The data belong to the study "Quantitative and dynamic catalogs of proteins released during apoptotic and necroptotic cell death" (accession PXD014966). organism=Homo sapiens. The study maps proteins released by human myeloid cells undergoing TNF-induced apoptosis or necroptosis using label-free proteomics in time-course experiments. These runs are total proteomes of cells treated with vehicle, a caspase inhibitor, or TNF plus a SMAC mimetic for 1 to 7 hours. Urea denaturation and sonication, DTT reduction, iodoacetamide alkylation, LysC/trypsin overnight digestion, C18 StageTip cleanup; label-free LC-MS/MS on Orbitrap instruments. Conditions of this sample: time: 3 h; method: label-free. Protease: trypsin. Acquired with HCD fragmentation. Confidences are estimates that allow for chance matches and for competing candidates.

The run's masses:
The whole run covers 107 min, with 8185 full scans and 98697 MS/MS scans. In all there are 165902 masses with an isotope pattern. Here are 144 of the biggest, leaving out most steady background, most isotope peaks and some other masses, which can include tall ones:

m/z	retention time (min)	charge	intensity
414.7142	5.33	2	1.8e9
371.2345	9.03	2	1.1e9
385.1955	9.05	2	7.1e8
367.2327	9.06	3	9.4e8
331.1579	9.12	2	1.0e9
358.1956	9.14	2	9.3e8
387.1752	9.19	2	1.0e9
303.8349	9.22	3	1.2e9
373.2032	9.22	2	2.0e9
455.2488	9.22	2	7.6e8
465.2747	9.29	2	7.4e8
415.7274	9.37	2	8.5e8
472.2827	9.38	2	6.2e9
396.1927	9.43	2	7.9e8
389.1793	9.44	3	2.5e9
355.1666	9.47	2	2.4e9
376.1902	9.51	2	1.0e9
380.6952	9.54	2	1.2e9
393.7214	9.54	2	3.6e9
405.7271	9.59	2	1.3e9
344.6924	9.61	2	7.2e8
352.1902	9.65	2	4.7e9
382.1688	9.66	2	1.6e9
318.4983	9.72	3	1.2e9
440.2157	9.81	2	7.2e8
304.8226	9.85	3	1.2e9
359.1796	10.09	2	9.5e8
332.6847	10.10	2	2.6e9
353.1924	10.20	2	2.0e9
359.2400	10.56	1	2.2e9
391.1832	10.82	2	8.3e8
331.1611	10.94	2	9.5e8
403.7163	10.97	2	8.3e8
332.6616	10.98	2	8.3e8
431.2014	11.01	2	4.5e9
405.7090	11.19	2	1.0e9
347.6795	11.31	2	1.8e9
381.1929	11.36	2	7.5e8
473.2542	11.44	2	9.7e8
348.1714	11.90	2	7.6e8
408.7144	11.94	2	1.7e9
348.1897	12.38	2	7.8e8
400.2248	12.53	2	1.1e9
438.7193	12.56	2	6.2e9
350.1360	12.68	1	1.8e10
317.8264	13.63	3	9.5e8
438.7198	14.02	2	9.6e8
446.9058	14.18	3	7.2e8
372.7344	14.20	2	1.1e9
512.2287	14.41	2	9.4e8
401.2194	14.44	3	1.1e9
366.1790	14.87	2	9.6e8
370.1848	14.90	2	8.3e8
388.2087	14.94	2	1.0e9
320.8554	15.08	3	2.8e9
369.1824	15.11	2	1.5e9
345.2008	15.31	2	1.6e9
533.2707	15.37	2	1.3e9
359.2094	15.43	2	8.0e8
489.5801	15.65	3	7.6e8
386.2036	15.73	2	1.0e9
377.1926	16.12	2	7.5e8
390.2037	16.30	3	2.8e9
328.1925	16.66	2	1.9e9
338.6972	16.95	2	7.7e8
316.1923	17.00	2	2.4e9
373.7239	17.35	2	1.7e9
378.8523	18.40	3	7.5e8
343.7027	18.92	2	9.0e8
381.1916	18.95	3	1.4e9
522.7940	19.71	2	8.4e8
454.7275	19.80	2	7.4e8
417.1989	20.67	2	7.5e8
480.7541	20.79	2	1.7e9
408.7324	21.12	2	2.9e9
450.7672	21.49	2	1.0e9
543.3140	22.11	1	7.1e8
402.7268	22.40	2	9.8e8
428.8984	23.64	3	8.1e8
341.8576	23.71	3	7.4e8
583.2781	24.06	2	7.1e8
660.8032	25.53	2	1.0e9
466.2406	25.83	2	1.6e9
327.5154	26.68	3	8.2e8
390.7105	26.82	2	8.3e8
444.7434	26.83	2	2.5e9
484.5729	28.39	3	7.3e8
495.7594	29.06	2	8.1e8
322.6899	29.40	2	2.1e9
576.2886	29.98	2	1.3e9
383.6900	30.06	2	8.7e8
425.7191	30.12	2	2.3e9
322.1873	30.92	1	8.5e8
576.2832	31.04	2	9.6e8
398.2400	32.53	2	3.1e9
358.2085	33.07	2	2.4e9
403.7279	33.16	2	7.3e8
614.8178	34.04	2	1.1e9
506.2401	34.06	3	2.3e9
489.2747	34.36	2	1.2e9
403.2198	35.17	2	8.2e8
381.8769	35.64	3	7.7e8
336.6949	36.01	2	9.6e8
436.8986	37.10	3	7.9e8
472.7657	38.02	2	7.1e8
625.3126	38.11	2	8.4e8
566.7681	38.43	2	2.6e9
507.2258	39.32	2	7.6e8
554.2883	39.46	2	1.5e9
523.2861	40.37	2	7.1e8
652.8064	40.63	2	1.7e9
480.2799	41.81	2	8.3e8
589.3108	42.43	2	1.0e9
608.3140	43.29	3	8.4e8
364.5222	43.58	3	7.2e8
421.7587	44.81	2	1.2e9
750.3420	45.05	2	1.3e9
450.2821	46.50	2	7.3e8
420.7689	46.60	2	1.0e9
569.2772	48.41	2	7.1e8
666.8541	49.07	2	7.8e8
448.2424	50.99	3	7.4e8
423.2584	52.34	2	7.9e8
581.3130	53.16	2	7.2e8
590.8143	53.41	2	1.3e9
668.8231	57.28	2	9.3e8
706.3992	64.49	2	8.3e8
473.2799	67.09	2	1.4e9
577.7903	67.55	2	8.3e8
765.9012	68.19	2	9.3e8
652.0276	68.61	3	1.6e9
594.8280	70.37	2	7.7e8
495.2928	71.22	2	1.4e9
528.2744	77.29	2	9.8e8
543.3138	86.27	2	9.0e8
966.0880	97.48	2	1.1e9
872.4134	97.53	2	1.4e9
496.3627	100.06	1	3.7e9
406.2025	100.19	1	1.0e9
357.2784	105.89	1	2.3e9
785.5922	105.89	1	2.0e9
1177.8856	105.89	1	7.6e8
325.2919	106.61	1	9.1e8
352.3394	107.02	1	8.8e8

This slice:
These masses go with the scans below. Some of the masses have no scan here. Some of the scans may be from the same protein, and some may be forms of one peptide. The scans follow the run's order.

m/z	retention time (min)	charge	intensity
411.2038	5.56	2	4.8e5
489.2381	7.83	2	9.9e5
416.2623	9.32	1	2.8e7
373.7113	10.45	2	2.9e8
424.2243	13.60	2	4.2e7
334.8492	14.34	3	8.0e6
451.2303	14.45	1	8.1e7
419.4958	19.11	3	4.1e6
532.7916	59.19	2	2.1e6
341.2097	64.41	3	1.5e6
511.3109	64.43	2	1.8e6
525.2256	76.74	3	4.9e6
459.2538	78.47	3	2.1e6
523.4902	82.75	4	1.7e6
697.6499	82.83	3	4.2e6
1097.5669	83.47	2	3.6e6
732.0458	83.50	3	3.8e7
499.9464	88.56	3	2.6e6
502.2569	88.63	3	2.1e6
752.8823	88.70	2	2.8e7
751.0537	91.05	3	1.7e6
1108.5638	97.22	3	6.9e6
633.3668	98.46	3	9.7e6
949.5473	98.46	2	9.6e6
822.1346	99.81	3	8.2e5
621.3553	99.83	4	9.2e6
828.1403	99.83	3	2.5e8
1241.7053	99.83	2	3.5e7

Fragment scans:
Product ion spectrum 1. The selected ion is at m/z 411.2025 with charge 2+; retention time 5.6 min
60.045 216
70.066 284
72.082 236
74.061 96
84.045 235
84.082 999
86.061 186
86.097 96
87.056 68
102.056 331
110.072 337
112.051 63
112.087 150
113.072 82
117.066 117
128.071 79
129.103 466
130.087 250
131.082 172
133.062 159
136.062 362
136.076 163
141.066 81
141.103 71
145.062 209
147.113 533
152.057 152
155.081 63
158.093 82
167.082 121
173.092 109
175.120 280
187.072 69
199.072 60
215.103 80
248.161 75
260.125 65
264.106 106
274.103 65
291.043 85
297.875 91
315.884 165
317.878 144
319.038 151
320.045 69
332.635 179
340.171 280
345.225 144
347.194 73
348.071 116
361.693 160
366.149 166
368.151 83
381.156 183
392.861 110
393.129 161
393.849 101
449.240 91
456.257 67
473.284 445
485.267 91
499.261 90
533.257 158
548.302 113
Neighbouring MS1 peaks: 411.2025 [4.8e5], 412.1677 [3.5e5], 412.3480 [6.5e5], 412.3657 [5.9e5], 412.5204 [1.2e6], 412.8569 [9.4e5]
Possible identities:
  SGEVNSTK [0.99]
Peak assignments: 60.045 (a1); 72.082 (imm(V)); 74.061 (imm(T)); 84.045 (imm(E-18)); 84.082 (imm(K-17)); 87.056 (imm(N)); 102.056 (imm(E)); 117.066 (a2); 129.103 (y1-18); 130.087 (y1-17); 145.062 (b2); 147.113 (y1); 248.161 (y2); 274.103 (b3); 449.240 (y4); 548.302 (y5)

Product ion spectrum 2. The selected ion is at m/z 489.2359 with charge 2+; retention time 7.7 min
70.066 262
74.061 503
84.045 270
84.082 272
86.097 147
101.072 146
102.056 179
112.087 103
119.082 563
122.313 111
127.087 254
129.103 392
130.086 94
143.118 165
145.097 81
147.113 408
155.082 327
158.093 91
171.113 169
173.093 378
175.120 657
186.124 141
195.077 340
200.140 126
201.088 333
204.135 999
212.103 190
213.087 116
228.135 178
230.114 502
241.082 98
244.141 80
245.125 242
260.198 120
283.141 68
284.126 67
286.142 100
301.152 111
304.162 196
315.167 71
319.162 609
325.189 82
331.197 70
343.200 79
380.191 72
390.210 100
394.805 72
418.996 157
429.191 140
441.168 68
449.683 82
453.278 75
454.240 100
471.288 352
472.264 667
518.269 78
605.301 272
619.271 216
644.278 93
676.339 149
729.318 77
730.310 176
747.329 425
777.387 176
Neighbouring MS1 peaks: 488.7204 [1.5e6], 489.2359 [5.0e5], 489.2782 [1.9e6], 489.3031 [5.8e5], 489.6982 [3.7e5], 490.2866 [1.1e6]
Possible identities:
  AETASQSQR [0.99]
Peak assignments: 74.061 (imm(T)); 84.045 (imm(E-18)); 101.072 (imm(Q)); 102.056 (imm(E)); 112.087 (imm(R-17)); 158.093 (y1-17); 173.093 (a2); 175.120 (y1); 201.088 (b2); 284.126 (b3-18); 380.191 (y7-18^2); 390.210 (y3); 518.269 (y4); 605.301 (y5); 676.339 (y6); 777.387 (y7)

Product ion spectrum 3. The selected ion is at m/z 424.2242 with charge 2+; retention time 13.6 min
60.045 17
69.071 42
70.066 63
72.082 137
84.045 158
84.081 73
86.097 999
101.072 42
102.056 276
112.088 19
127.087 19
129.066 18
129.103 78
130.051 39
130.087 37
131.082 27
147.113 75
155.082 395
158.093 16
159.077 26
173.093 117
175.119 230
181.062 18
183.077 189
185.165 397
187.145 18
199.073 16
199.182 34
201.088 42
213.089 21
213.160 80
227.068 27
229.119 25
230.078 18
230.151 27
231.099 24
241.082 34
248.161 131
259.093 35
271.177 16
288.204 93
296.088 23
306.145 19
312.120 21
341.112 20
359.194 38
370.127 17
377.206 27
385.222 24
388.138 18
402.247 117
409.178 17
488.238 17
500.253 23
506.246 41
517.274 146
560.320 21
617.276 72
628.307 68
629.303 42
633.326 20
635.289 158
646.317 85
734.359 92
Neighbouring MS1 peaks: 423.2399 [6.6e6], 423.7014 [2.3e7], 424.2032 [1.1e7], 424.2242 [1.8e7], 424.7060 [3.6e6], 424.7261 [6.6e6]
Possible identities:
  IVEEETK [0.99]
Peak assignments: 72.082 (imm(V)); 84.045 (imm(E-18)); 84.081 (imm(K-17)); 86.097 (imm(L/I)); 102.056 (imm(E)); 129.103 (y1-18); 130.087 (y1-17); 147.113 (y1); 185.165 (a2); 213.089 (internal-ET-18); 213.160 (b2); 229.119 (internal-VE); 230.151 (y2-18); 231.099 (internal-ET); 241.082 (internal-EE-18); 248.161 (y2); 259.093 (internal-EE); 359.194 (y3-18); 370.127 (internal-EEE-18); 377.206 (y3); 388.138 (internal-EEE); 488.238 (y4-18); 506.246 (y4); 617.276 (y5-18); 635.289 (y5); 734.359 (y6)

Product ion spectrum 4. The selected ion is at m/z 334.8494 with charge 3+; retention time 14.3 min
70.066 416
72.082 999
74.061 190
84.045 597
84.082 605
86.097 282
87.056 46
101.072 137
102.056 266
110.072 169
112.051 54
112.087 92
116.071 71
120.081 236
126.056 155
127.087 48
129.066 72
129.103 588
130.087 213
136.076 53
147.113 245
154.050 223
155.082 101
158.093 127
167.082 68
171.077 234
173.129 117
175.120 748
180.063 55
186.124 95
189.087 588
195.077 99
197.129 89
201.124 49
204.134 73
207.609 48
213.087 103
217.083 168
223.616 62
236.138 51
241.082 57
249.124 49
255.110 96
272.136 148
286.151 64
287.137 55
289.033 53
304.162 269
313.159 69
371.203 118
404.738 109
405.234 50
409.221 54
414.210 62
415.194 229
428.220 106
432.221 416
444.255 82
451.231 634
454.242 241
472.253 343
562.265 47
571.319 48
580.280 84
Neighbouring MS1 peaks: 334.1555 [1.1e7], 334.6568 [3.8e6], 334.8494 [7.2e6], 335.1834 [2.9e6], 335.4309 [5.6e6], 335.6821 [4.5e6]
Possible identities:
  DRVTVQER [0.99]
Peak assignments: 72.082 (imm(V)); 74.061 (imm(T)); 84.045 (imm(E-18)); 101.072 (imm(Q)); 102.056 (imm(E)); 112.087 (imm(R-17)); 158.093 (y1-17); 175.120 (y1); 207.609 (y3-18^2); 255.110 (b2-17); 272.136 (b2); 286.151 (y2-18); 287.137 (y2-17); 304.162 (y2); 371.203 (b3); 414.210 (y3-18); 415.194 (y3-17); 432.221 (y3); 444.255 (y7^2); 454.242 (b4-18); 472.253 (b4); 571.319 (b5)

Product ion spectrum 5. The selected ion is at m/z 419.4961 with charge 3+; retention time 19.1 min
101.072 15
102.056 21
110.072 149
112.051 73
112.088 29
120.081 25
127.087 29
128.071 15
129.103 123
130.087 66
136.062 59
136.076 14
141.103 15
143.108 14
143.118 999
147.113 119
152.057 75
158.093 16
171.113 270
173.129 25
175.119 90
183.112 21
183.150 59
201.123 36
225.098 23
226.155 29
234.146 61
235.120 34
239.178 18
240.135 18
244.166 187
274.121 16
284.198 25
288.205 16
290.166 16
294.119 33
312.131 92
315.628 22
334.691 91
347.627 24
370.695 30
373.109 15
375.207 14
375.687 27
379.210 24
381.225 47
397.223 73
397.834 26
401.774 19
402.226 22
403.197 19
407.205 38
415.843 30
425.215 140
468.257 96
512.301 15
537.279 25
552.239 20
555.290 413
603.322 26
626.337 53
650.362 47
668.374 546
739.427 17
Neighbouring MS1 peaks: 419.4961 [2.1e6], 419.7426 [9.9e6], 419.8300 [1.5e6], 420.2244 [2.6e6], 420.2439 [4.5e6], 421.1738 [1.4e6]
Possible identities: no reliable match
Part of the spectrum fits: GILSSHPK, charge 2, m/z 419.74; its peaks: 147.113 (y1); 171.113 (b2); 244.166 (y2); 284.198 (b3); 381.225 (y3); 468.257 (y4); 555.290 (y5); 668.374 (y6)

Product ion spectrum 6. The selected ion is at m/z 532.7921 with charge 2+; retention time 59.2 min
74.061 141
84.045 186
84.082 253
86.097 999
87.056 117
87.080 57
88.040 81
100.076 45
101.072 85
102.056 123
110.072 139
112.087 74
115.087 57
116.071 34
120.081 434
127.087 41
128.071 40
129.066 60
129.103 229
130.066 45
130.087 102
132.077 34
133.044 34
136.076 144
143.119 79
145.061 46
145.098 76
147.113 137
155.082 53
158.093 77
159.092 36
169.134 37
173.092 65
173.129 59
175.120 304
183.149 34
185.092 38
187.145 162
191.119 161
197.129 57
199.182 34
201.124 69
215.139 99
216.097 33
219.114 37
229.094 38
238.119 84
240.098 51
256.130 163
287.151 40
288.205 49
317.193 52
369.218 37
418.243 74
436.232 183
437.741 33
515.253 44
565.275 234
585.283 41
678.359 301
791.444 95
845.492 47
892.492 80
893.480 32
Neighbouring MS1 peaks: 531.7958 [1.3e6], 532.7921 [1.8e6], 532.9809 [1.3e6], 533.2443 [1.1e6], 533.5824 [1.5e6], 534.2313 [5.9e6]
Possible identities:
  ATTLLEGGFR [0.99]
Peak assignments: 74.061 (imm(T)); 84.045 (imm(E-18)); 86.097 (imm(L/I)); 102.056 (imm(E)); 112.087 (imm(R-17)); 120.081 (imm(F)); 145.098 (a2); 155.082 (b2-18); 158.093 (y1-17); 173.092 (b2); 175.120 (y1); 187.145 (internal-TL-28); 197.129 (internal-TL-18); 215.139 (internal-TL); 256.130 (b3-18); 369.218 (b4-18); 436.232 (y4); 437.741 (y8-18^2); 565.275 (y5); 678.359 (y6); 791.444 (y7); 892.492 (y8)

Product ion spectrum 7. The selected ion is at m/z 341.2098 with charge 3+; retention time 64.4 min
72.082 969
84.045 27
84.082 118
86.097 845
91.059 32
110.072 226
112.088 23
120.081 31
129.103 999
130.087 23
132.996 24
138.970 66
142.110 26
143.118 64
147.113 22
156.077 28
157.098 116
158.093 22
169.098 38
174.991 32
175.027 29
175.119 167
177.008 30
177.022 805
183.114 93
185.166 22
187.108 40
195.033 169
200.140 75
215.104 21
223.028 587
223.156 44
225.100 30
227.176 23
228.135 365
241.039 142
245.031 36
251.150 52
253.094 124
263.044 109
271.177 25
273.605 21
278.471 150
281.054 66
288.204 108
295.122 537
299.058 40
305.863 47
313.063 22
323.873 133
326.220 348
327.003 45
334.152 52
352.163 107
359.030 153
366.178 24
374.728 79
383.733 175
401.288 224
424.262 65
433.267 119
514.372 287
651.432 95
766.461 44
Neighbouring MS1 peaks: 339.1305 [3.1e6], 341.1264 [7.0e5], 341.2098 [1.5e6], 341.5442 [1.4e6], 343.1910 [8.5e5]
Possible identities:
  GVVDHLLLR [0.99]
Peak assignments: 72.082 (imm(V)); 86.097 (imm(L/I)); 110.072 (imm(H)); 112.088 (imm(R-17)); 129.103 (a2); 157.098 (b2); 158.093 (y1-17); 175.119 (y1); 187.108 (internal-VD-28); 215.104 (internal-VD); 223.156 (internal-HL-28); 225.100 (internal-DH-28); 227.176 (internal-LL); 251.150 (internal-HL); 253.094 (internal-DH); 271.177 (y2-17); 288.204 (y2); 326.220 (y5^2); 352.163 (internal-VDH); 366.178 (internal-DHL); 374.728 (y6-18^2); 383.733 (y6^2); 401.288 (y3); 433.267 (y7^2); 514.372 (y4); 651.432 (y5); 766.461 (y6)

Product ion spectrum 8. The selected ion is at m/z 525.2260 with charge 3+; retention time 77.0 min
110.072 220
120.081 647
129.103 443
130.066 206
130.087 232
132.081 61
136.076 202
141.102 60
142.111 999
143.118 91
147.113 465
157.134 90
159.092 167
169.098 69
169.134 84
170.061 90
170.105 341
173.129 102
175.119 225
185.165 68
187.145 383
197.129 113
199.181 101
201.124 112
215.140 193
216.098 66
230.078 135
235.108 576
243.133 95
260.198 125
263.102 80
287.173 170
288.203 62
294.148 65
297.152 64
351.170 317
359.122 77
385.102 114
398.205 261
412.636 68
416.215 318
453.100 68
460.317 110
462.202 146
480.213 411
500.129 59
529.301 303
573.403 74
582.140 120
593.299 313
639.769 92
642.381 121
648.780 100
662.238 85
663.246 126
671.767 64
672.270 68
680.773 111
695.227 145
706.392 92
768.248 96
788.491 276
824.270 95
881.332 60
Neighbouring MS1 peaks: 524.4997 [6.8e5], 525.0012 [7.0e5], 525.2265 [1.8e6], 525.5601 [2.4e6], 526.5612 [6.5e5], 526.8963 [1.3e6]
Possible identities:
  TLNDELEIIEGM(+15.99)K plus an iron(III) ion in place of three protons (+52.911 Da), site not determined [0.90]
Peak assignments: 129.103 (y1-18); 130.087 (y1-17); 147.113 (y1); 187.145 (a2); 197.129 (b2-18); 215.140 (b2); 287.173 (y3-64); 294.148 (y2); 297.152 (y5^2); 351.170 (y3); 416.215 (y4-64); 462.202 (y4-18); 480.213 (y4); 529.301 (y5-64); 593.299 (y5); 642.381 (y6-64)

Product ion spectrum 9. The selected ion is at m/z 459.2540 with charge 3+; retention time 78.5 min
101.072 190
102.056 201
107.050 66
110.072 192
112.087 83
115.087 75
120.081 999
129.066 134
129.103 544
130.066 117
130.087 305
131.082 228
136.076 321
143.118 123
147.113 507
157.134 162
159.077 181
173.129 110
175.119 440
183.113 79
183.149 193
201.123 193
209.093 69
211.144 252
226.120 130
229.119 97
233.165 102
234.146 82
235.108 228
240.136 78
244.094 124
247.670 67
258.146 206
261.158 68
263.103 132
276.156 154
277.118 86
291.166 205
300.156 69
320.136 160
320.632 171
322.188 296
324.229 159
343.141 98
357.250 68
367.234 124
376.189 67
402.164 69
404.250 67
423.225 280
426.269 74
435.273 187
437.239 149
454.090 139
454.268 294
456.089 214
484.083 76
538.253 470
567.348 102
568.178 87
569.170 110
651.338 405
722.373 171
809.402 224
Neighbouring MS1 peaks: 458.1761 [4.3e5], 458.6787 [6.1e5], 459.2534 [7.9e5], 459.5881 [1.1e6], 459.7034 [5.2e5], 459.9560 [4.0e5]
Possible identities:
  DKPLLSALDFEK [0.99]
Peak assignments: 102.056 (imm(E)); 120.081 (imm(F)); 129.103 (y1-18); 130.087 (y1-17); 147.113 (y1); 226.120 (b2-18); 258.146 (y2-18); 276.156 (y2); 300.156 (internal-ALD); 324.229 (internal-PLL); 376.189 (internal-LDF); 423.225 (y3); 426.269 (a4); 437.239 (b4-17); 454.268 (b4); 538.253 (y4); 567.348 (b5); 651.338 (y5); 722.373 (y6); 809.402 (y7)

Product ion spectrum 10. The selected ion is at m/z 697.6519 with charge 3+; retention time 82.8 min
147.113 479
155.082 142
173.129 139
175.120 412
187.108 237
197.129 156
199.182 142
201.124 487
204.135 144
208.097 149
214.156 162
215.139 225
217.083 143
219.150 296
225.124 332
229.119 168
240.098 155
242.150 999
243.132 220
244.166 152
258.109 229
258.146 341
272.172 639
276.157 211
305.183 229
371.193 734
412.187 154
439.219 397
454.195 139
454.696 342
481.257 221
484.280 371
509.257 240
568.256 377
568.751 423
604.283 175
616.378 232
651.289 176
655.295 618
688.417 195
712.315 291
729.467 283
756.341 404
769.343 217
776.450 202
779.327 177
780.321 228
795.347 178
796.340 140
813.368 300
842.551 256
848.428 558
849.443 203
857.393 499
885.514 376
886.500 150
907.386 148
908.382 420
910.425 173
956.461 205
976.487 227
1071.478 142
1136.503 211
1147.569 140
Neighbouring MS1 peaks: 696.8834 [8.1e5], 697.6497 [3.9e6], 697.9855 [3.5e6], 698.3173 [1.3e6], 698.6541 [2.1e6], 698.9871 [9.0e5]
Possible identities:
  IQEIIEQLDVTTSEYEK with an iron(III) ion in place of three protons (+52.911 Da) (unlocalised) [0.90]
Peak assignments: 147.113 (y1); 214.156 (a2); 225.124 (b2-17); 242.150 (b2); 258.146 (y2-18); 276.157 (y2); 371.193 (b3); 439.219 (y3); 484.280 (b4); 568.256 (y4); 655.295 (y5); 756.341 (y6); 779.327 (b6); 857.393 (y7); 907.386 (b7); 956.461 (y8); 1071.478 (y9)

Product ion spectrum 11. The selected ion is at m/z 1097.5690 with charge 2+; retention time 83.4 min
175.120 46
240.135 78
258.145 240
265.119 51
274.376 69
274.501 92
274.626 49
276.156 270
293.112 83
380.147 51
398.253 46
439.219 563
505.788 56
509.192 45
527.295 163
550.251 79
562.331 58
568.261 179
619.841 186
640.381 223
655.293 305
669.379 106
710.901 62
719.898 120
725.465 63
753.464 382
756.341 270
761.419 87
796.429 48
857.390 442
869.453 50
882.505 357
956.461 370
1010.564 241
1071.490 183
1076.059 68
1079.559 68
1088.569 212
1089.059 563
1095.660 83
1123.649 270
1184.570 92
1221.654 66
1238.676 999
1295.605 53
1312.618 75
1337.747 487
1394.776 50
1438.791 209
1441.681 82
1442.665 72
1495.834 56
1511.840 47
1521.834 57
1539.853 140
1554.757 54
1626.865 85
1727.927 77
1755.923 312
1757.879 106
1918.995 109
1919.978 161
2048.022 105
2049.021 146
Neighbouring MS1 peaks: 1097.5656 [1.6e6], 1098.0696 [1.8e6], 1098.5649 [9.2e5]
Compared with scan 10, the neutral mass is about 103.19 Da heavier. Recurring here: that scan's y2, y3, y4, y5, y6, y7, y8 and y9. Shifted by that mass: that scan's b6 to 882.505 (b7 here), b7 to 1010.564 (b8 here).
Possible identities:
  RIQEIIEQLDVTTSEYEK [0.99]
Peak assignments: 258.145 (y2-18); 265.119 (internal-EY-28); 276.156 (y2); 293.112 (internal-EY); 380.147 (internal-SEY); 398.253 (b3); 439.219 (y3); 509.192 (internal-SEYE); 527.295 (b4); 550.251 (y4-18); 562.331 (b9^2); 568.261 (y4); 619.841 (b10^2); 640.381 (b5); 655.293 (y5); 669.379 (b11^2); 710.901 (b12-18^2); 719.898 (b12^2); 725.465 (a6); 753.464 (b6); 756.341 (y6); 761.419 (b13-18^2); 857.390 (y7); 869.453 (b15-18^2); 882.505 (b7); 956.461 (y8); 1010.564 (b8); 1071.490 (y9); 1088.569 (precursor-18^2); 1089.059 (precursor-17^2); 1095.660 (a9); 1123.649 (b9); 1184.570 (y10); 1221.654 (b10-17); 1238.676 (b10); 1295.605 (y11-17); 1312.618 (y11); 1337.747 (b11); 1438.791 (b12); 1441.681 (y12); 1511.840 (a13); 1521.834 (b13-18); 1539.853 (b13); 1554.757 (y13); 1626.865 (b14); 1727.927 (a15); 1755.923 (b15); 1918.995 (b16); 2048.022 (b17); 2049.021 (b17 iso1)

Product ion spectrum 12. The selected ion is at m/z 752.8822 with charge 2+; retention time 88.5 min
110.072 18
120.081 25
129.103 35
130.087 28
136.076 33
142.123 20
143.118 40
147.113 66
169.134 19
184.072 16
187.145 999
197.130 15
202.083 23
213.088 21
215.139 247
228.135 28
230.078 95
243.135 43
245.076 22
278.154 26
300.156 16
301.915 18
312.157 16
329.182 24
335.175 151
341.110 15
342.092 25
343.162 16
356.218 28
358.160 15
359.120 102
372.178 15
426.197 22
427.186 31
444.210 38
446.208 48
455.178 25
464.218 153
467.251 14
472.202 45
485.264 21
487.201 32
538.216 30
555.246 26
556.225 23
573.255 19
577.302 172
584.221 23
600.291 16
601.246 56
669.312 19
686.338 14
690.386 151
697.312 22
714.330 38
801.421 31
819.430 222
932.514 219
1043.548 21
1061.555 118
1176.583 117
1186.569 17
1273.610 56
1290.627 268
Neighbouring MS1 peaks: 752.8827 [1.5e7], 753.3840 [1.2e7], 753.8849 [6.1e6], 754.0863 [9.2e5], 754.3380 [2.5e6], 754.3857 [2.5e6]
Possible identities:
  TLNDELEIIEGMK [0.99]
Peak assignments: 129.103 (y1-18); 130.087 (y1-17); 147.113 (y1); 187.145 (a2); 197.130 (b2-18); 202.083 (internal-ND-28); 215.139 (b2); 228.135 (internal-LN); 230.078 (internal-ND); 243.135 (internal-EL); 245.076 (internal-DE); 278.154 (y2); 300.156 (internal-IEG); 312.157 (b3-17); 329.182 (b3); 335.175 (y3); 341.110 (internal-NDE-18); 343.162 (internal-LND); 356.218 (internal-LEI); 358.160 (internal-DEL); 359.120 (internal-NDE); 372.178 (internal-ELE); 426.197 (b4-18); 427.186 (b4-17); 444.210 (b4); 446.208 (y4-18); 464.218 (y4); 472.202 (internal-LNDE); 485.264 (internal-ELEI); 487.201 (internal-DELE); 555.246 (b5-18); 556.225 (b5-17); 573.255 (b5); 577.302 (y5); 669.312 (b6-17); 686.338 (b6); 690.386 (y6); 801.421 (y7-18); 819.430 (y7); 932.514 (y8); 1043.548 (y9-18); 1061.555 (y9); 1176.583 (y10); 1273.610 (y11-17); 1290.627 (y11)

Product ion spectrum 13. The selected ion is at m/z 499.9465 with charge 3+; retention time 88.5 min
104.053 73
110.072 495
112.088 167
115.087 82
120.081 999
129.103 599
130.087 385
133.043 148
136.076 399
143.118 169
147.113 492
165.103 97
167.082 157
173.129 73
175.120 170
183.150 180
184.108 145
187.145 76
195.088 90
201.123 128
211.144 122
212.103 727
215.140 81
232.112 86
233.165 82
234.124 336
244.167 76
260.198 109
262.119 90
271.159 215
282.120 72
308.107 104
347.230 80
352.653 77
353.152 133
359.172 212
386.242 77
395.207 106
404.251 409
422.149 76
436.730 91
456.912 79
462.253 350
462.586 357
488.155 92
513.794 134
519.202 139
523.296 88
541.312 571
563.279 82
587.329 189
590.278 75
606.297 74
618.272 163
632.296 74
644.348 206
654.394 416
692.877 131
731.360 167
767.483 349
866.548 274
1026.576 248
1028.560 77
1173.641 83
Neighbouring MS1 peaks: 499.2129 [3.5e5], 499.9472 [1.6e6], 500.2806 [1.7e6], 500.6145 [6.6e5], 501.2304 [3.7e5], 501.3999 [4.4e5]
Possible identities:
  IPNFC(+57.02)VLLHGSLK [0.99]
Peak assignments: 110.072 (imm(H)); 120.081 (imm(F)); 129.103 (y1-18); 130.087 (y1-17); 133.043 (imm(C(cam))); 147.113 (y1); 173.129 (internal-SL-28); 183.150 (a2); 184.108 (internal-PN-28); 195.088 (internal-HG); 201.123 (internal-SL); 211.144 (b2); 212.103 (internal-PN); 234.124 (internal-NF-28); 260.198 (y2); 262.119 (internal-NF); 271.159 (y5^2); 282.120 (internal-HGS); 308.107 (internal-FC(+57.02)); 347.230 (y3); 359.172 (internal-PNF); 386.242 (y4-18); 395.207 (internal-LHGS); 404.251 (y4); 422.149 (internal-NFC(+57.02)); 462.253 (y12^3); 462.586 (y12^3 iso1); 513.794 (y9^2); 519.202 (internal-PNFC(+57.02)); 523.296 (y5-18); 541.312 (y5); 587.329 (y10^2); 618.272 (internal-PNFC(+57.02)V); 644.348 (y11^2); 654.394 (y6); 692.877 (y12^2); 731.360 (b6); 767.483 (y7); 866.548 (y8); 1026.576 (y9); 1173.641 (y10)

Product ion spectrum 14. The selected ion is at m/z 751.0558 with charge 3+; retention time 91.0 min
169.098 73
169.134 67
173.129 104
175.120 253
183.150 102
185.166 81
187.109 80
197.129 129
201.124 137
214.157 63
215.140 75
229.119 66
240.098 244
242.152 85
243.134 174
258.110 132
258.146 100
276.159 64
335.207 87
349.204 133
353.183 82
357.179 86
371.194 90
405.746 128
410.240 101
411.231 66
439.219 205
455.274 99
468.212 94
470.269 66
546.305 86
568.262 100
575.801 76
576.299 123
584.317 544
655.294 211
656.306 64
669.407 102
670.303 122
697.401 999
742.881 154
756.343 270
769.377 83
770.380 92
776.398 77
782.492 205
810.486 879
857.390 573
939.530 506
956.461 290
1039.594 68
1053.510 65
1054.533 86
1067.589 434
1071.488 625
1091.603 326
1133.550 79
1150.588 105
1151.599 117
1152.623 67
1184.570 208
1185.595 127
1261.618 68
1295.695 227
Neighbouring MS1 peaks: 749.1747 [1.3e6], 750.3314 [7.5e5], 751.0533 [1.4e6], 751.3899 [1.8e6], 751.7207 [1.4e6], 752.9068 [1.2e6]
Relative to scan 11, the neutral mass is about 57.02 Da heavier. Shared peaks include scan 11's y3, y4, y5, y6, y7, y8, y9 and y10. Shifted by that mass: scan 11's b3 to 455.274, b4 to 584.317, b5 to 697.401, b6 to 810.486, b7 to 939.530.
Possible identities:
  (+57.02)-RIQEIIEQLDVTTSEYEK [0.65]
  other [0.35]
Peak assignments: 173.129 (internal-VT-28); 201.124 (internal-VT); 214.157 (internal-IQ-28); 215.140 (internal-EI-28); 229.119 (internal-LD); 240.098 (internal-QE-18); 242.152 (internal-IQ); 243.134 (internal-EI); 258.110 (internal-QE); 258.146 (y2-18); 276.159 (y2); 349.204 (b5^2); 353.183 (internal-IQE-18); 357.179 (internal-QLD); 371.194 (internal-IQE); 405.746 (b6^2); 439.219 (y3); 455.274 (b3); 470.269 (b7^2); 568.262 (y4); 584.317 (b4); 655.294 (y5); 669.407 (a5); 697.401 (b5); 756.343 (y6); 782.492 (a6); 810.486 (b6); 857.390 (y7); 939.530 (b7); 956.461 (y8); 1039.594 (a8); 1067.589 (b8); 1071.488 (y9); 1184.570 (y10); 1295.695 (b10)

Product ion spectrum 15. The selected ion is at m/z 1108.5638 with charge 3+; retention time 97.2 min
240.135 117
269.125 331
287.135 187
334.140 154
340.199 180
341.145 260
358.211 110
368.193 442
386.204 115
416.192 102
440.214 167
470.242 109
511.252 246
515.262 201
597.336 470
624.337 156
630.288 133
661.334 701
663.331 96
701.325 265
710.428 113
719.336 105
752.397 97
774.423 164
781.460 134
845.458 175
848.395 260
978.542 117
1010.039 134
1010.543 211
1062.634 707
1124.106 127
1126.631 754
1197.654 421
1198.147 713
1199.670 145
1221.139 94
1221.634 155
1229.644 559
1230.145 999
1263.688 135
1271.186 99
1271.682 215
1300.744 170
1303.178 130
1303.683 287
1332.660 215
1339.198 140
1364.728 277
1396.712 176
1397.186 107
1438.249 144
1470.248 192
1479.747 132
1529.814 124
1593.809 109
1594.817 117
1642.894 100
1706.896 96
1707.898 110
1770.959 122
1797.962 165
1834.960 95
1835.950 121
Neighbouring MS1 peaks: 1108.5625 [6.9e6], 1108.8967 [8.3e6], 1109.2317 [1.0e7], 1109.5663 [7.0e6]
Possible identities:
  GAGTVFDAFPDQVAIQLNDTHPALAIPELM(+15.99)R [0.99]
Peak assignments: 269.125 (b4-18); 287.135 (b4); 334.140 (internal-FDA); 341.145 (internal-PDQ); 358.211 (a5); 368.193 (b5-18); 386.204 (b5); 440.214 (internal-PDQV); 511.252 (internal-PDQVA); 515.262 (b6-18); 597.336 (y5-64); 624.337 (internal-PDQVAI); 630.288 (b7-18); 661.334 (y5); 701.325 (b8-18); 719.336 (b8); 774.423 (y6); 781.460 (y7-64); 845.458 (y7); 848.395 (b9-18); 1010.039 (y18^2); 1010.543 (y18^2 iso1); 1062.634 (y10-64); 1126.631 (y10); 1221.139 (y22-17^2); 1221.634 (y22-17^2 iso1); 1229.644 (y22^2); 1230.145 (y22^2 iso1); 1263.688 (y11); 1271.186 (y23-64^2); 1271.682 (y23-64^2 iso1); 1300.744 (y12-64); 1303.178 (y23^2); 1303.683 (y23^2 iso1); 1364.728 (y12); 1529.814 (y14-64); 1593.809 (y14); 1594.817 (y14 iso1); 1642.894 (y15-64); 1706.896 (y15); 1707.898 (y15 iso1); 1770.959 (y16-64); 1834.960 (y16); 1835.950 (y16 iso1)

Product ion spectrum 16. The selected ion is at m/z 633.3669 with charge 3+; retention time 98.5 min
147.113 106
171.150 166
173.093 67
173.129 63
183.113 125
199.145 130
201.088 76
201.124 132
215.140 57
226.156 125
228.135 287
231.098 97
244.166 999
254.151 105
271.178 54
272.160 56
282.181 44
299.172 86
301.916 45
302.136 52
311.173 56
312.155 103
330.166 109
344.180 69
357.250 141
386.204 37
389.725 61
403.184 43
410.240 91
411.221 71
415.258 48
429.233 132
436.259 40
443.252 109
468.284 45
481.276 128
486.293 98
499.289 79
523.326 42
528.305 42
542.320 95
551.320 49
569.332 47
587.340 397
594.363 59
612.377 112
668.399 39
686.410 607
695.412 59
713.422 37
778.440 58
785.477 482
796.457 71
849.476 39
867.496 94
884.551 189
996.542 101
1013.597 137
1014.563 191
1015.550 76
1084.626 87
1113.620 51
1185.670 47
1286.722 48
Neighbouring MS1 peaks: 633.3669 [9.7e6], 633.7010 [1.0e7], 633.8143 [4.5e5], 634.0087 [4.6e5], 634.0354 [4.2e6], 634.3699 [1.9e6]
Possible identities:
  AGVASLLTTAEVVVTEIPK [0.99]
Peak assignments: 147.113 (y1); 171.150 (internal-VV-28); 173.093 (internal-TA); 173.129 (internal-SL-28); 183.113 (internal-SL-18); 199.145 (internal-VV); 201.088 (internal-AE); 201.124 (internal-SL); 215.140 (internal-LT); 226.156 (y2-18); 228.135 (b3); 231.098 (internal-TE); 244.166 (y2); 254.151 (internal-ASL-18); 271.178 (a4); 272.160 (internal-ASL); 299.172 (b4); 302.136 (internal-TAE); 312.155 (internal-VTE-18); 330.166 (internal-VTE); 344.180 (internal-TEI); 357.250 (y3); 386.204 (b5); 403.184 (internal-TTAE); 415.258 (internal-SLLT); 429.233 (internal-VVTE); 443.252 (internal-VTEI); 468.284 (y4-18); 481.276 (b6-18); 486.293 (y4); 499.289 (b6); 569.332 (y5-18); 587.340 (y5); 594.363 (b7-18); 612.377 (b7); 668.399 (y6-18); 686.410 (y6); 695.412 (b8-18); 713.422 (b8); 785.477 (y7); 796.457 (b9-18); 867.496 (b10-18); 884.551 (y8); 996.542 (b11-18); 1013.597 (y9); 1084.626 (y10); 1113.620 (b12); 1185.670 (y11); 1286.722 (y12)

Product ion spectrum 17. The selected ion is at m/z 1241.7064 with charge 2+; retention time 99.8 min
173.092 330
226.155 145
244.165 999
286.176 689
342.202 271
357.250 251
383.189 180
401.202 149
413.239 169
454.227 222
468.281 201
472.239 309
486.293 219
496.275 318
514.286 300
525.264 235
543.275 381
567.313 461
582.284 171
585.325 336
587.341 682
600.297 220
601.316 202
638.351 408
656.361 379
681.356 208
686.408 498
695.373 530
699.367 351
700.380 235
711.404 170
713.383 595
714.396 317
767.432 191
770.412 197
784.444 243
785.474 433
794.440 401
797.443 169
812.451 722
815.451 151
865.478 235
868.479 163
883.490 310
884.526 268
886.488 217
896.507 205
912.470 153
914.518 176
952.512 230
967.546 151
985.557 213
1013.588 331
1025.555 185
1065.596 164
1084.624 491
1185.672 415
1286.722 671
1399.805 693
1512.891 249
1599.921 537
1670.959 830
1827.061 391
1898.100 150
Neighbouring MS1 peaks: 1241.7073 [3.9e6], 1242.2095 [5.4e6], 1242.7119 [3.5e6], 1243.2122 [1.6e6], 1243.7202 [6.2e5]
Relative to scan 16, this peptide measures about 584.32 Da heavier. Shared peaks include that scan's y4, y5, y6, y7, y9, y10, y11 and y12. Moved by the same mass: that scan's b3 to 812.451 (b9 here), b4 to 883.490 (b10 here).
Possible identities:
  TALLDAAGVASLLTTAEVVVTEIPK [0.95]
Peak assignments: 173.092 (b2); 226.155 (y2-18); 244.165 (y2); 286.176 (b3); 342.202 (internal-LLD); 357.250 (y3); 401.202 (internal-TAEV); 413.239 (internal-ALLD); 468.281 (y4-18); 486.293 (y4); 496.275 (b5-18); 514.286 (b5); 567.313 (b6-18); 585.325 (b6); 587.341 (y5); 638.351 (b7-18); 656.361 (b7); 686.408 (y6); 695.373 (b8-18); 713.383 (b8); 785.474 (y7); 794.440 (b9-18); 812.451 (b9); 865.478 (b10-18); 883.490 (b10); 952.512 (b11-18); 1013.588 (y9); 1065.596 (b12-18); 1084.624 (y10); 1185.672 (y11); 1286.722 (y12); 1399.805 (y13); 1512.891 (y14); 1599.921 (y15); 1670.959 (y16); 1827.061 (y18); 1898.100 (y19)

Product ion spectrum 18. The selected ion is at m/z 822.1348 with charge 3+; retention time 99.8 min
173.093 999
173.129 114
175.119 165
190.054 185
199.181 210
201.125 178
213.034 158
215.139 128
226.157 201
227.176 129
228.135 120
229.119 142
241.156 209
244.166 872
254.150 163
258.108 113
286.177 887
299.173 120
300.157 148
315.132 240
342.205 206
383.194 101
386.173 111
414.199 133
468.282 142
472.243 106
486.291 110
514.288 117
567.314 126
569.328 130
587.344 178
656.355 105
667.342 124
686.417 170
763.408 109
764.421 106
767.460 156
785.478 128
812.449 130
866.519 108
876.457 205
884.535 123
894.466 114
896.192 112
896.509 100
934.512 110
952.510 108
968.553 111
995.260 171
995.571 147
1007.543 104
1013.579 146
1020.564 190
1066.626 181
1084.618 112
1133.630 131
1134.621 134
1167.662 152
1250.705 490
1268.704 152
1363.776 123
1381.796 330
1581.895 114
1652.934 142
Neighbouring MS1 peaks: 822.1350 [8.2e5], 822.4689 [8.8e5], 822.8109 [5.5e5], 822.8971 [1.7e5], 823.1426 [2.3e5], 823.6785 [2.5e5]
Possible identities: not identified

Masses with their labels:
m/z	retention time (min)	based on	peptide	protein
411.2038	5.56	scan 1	SGEVNSTK	SCAF11
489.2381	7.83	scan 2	AETASQSQR	SCAF11
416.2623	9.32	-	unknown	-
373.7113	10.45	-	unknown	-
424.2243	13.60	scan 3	IVEEETK	MFAP1
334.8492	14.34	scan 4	DRVTVQER	MFAP1
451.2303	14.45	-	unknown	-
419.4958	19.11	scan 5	unknown	-
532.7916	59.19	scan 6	ATTLLEGGFR	RNF220
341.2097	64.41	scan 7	GVVDHLLLR	CGAS
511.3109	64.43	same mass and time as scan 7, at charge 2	GVVDHLLLR	CGAS
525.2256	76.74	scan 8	TLNDELEIIEGM(+15.99)K + an iron(III) ion in place of three protons (+52.911 Da) (site open)	HSPD1
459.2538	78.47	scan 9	DKPLLSALDFEK	ANKZF1
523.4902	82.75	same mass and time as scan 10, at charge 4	IQEIIEQLDVTTSEYEK plus an iron(III) ion in place of three protons (+52.911 Da), site not determined	HSPD1
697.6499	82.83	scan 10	IQEIIEQLDVTTSEYEK and an iron(III) ion in place of three protons (+52.911 Da), position not fixed by the fragments	HSPD1
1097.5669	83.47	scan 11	RIQEIIEQLDVTTSEYEK	HSPD1
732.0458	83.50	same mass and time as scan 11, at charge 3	RIQEIIEQLDVTTSEYEK	HSPD1
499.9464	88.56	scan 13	IPNFC(+57.02)VLLHGSLK	INTS14
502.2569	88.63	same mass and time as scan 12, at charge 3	TLNDELEIIEGMK	HSPD1
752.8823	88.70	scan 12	TLNDELEIIEGMK	HSPD1
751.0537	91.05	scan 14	(+57.02)-RIQEIIEQLDVTTSEYEK (uncertain)	HSPD1, if the peptide is right
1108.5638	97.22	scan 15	GAGTVFDAFPDQVAIQLNDTHPALAIPELM(+15.99)R	PYGL
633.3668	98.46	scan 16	AGVASLLTTAEVVVTEIPK	HSPD1
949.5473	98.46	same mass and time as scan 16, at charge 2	AGVASLLTTAEVVVTEIPK	HSPD1
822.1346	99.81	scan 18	unknown	-
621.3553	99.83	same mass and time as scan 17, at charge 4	TALLDAAGVASLLTTAEVVVTEIPK	HSPD1
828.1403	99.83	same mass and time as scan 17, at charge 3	TALLDAAGVASLLTTAEVVVTEIPK	HSPD1
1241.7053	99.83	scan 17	TALLDAAGVASLLTTAEVVVTEIPK	HSPD1

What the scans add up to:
- Scans 1 and 2: 2 peptides of Protein SCAF11 (SCAF11, Q99590). These scans cover residues 329-337 and 1421-1428 of its 1463 residues.
- Scans 3 and 4: 2 peptides of Microfibrillar-associated protein 1 (MFAP1, P55081). These scans cover residues 208-215 and 243-249 of its 439 residues.
- Scans 8, 10, 11, 12, 16 and 17: 5 peptides of 60 kDa heat shock protein, mitochondrial (HSPD1, P10809). These scans cover residues 206-218, 370-387 and 527-551 of its 573 residues. Scan 14 may belong here too.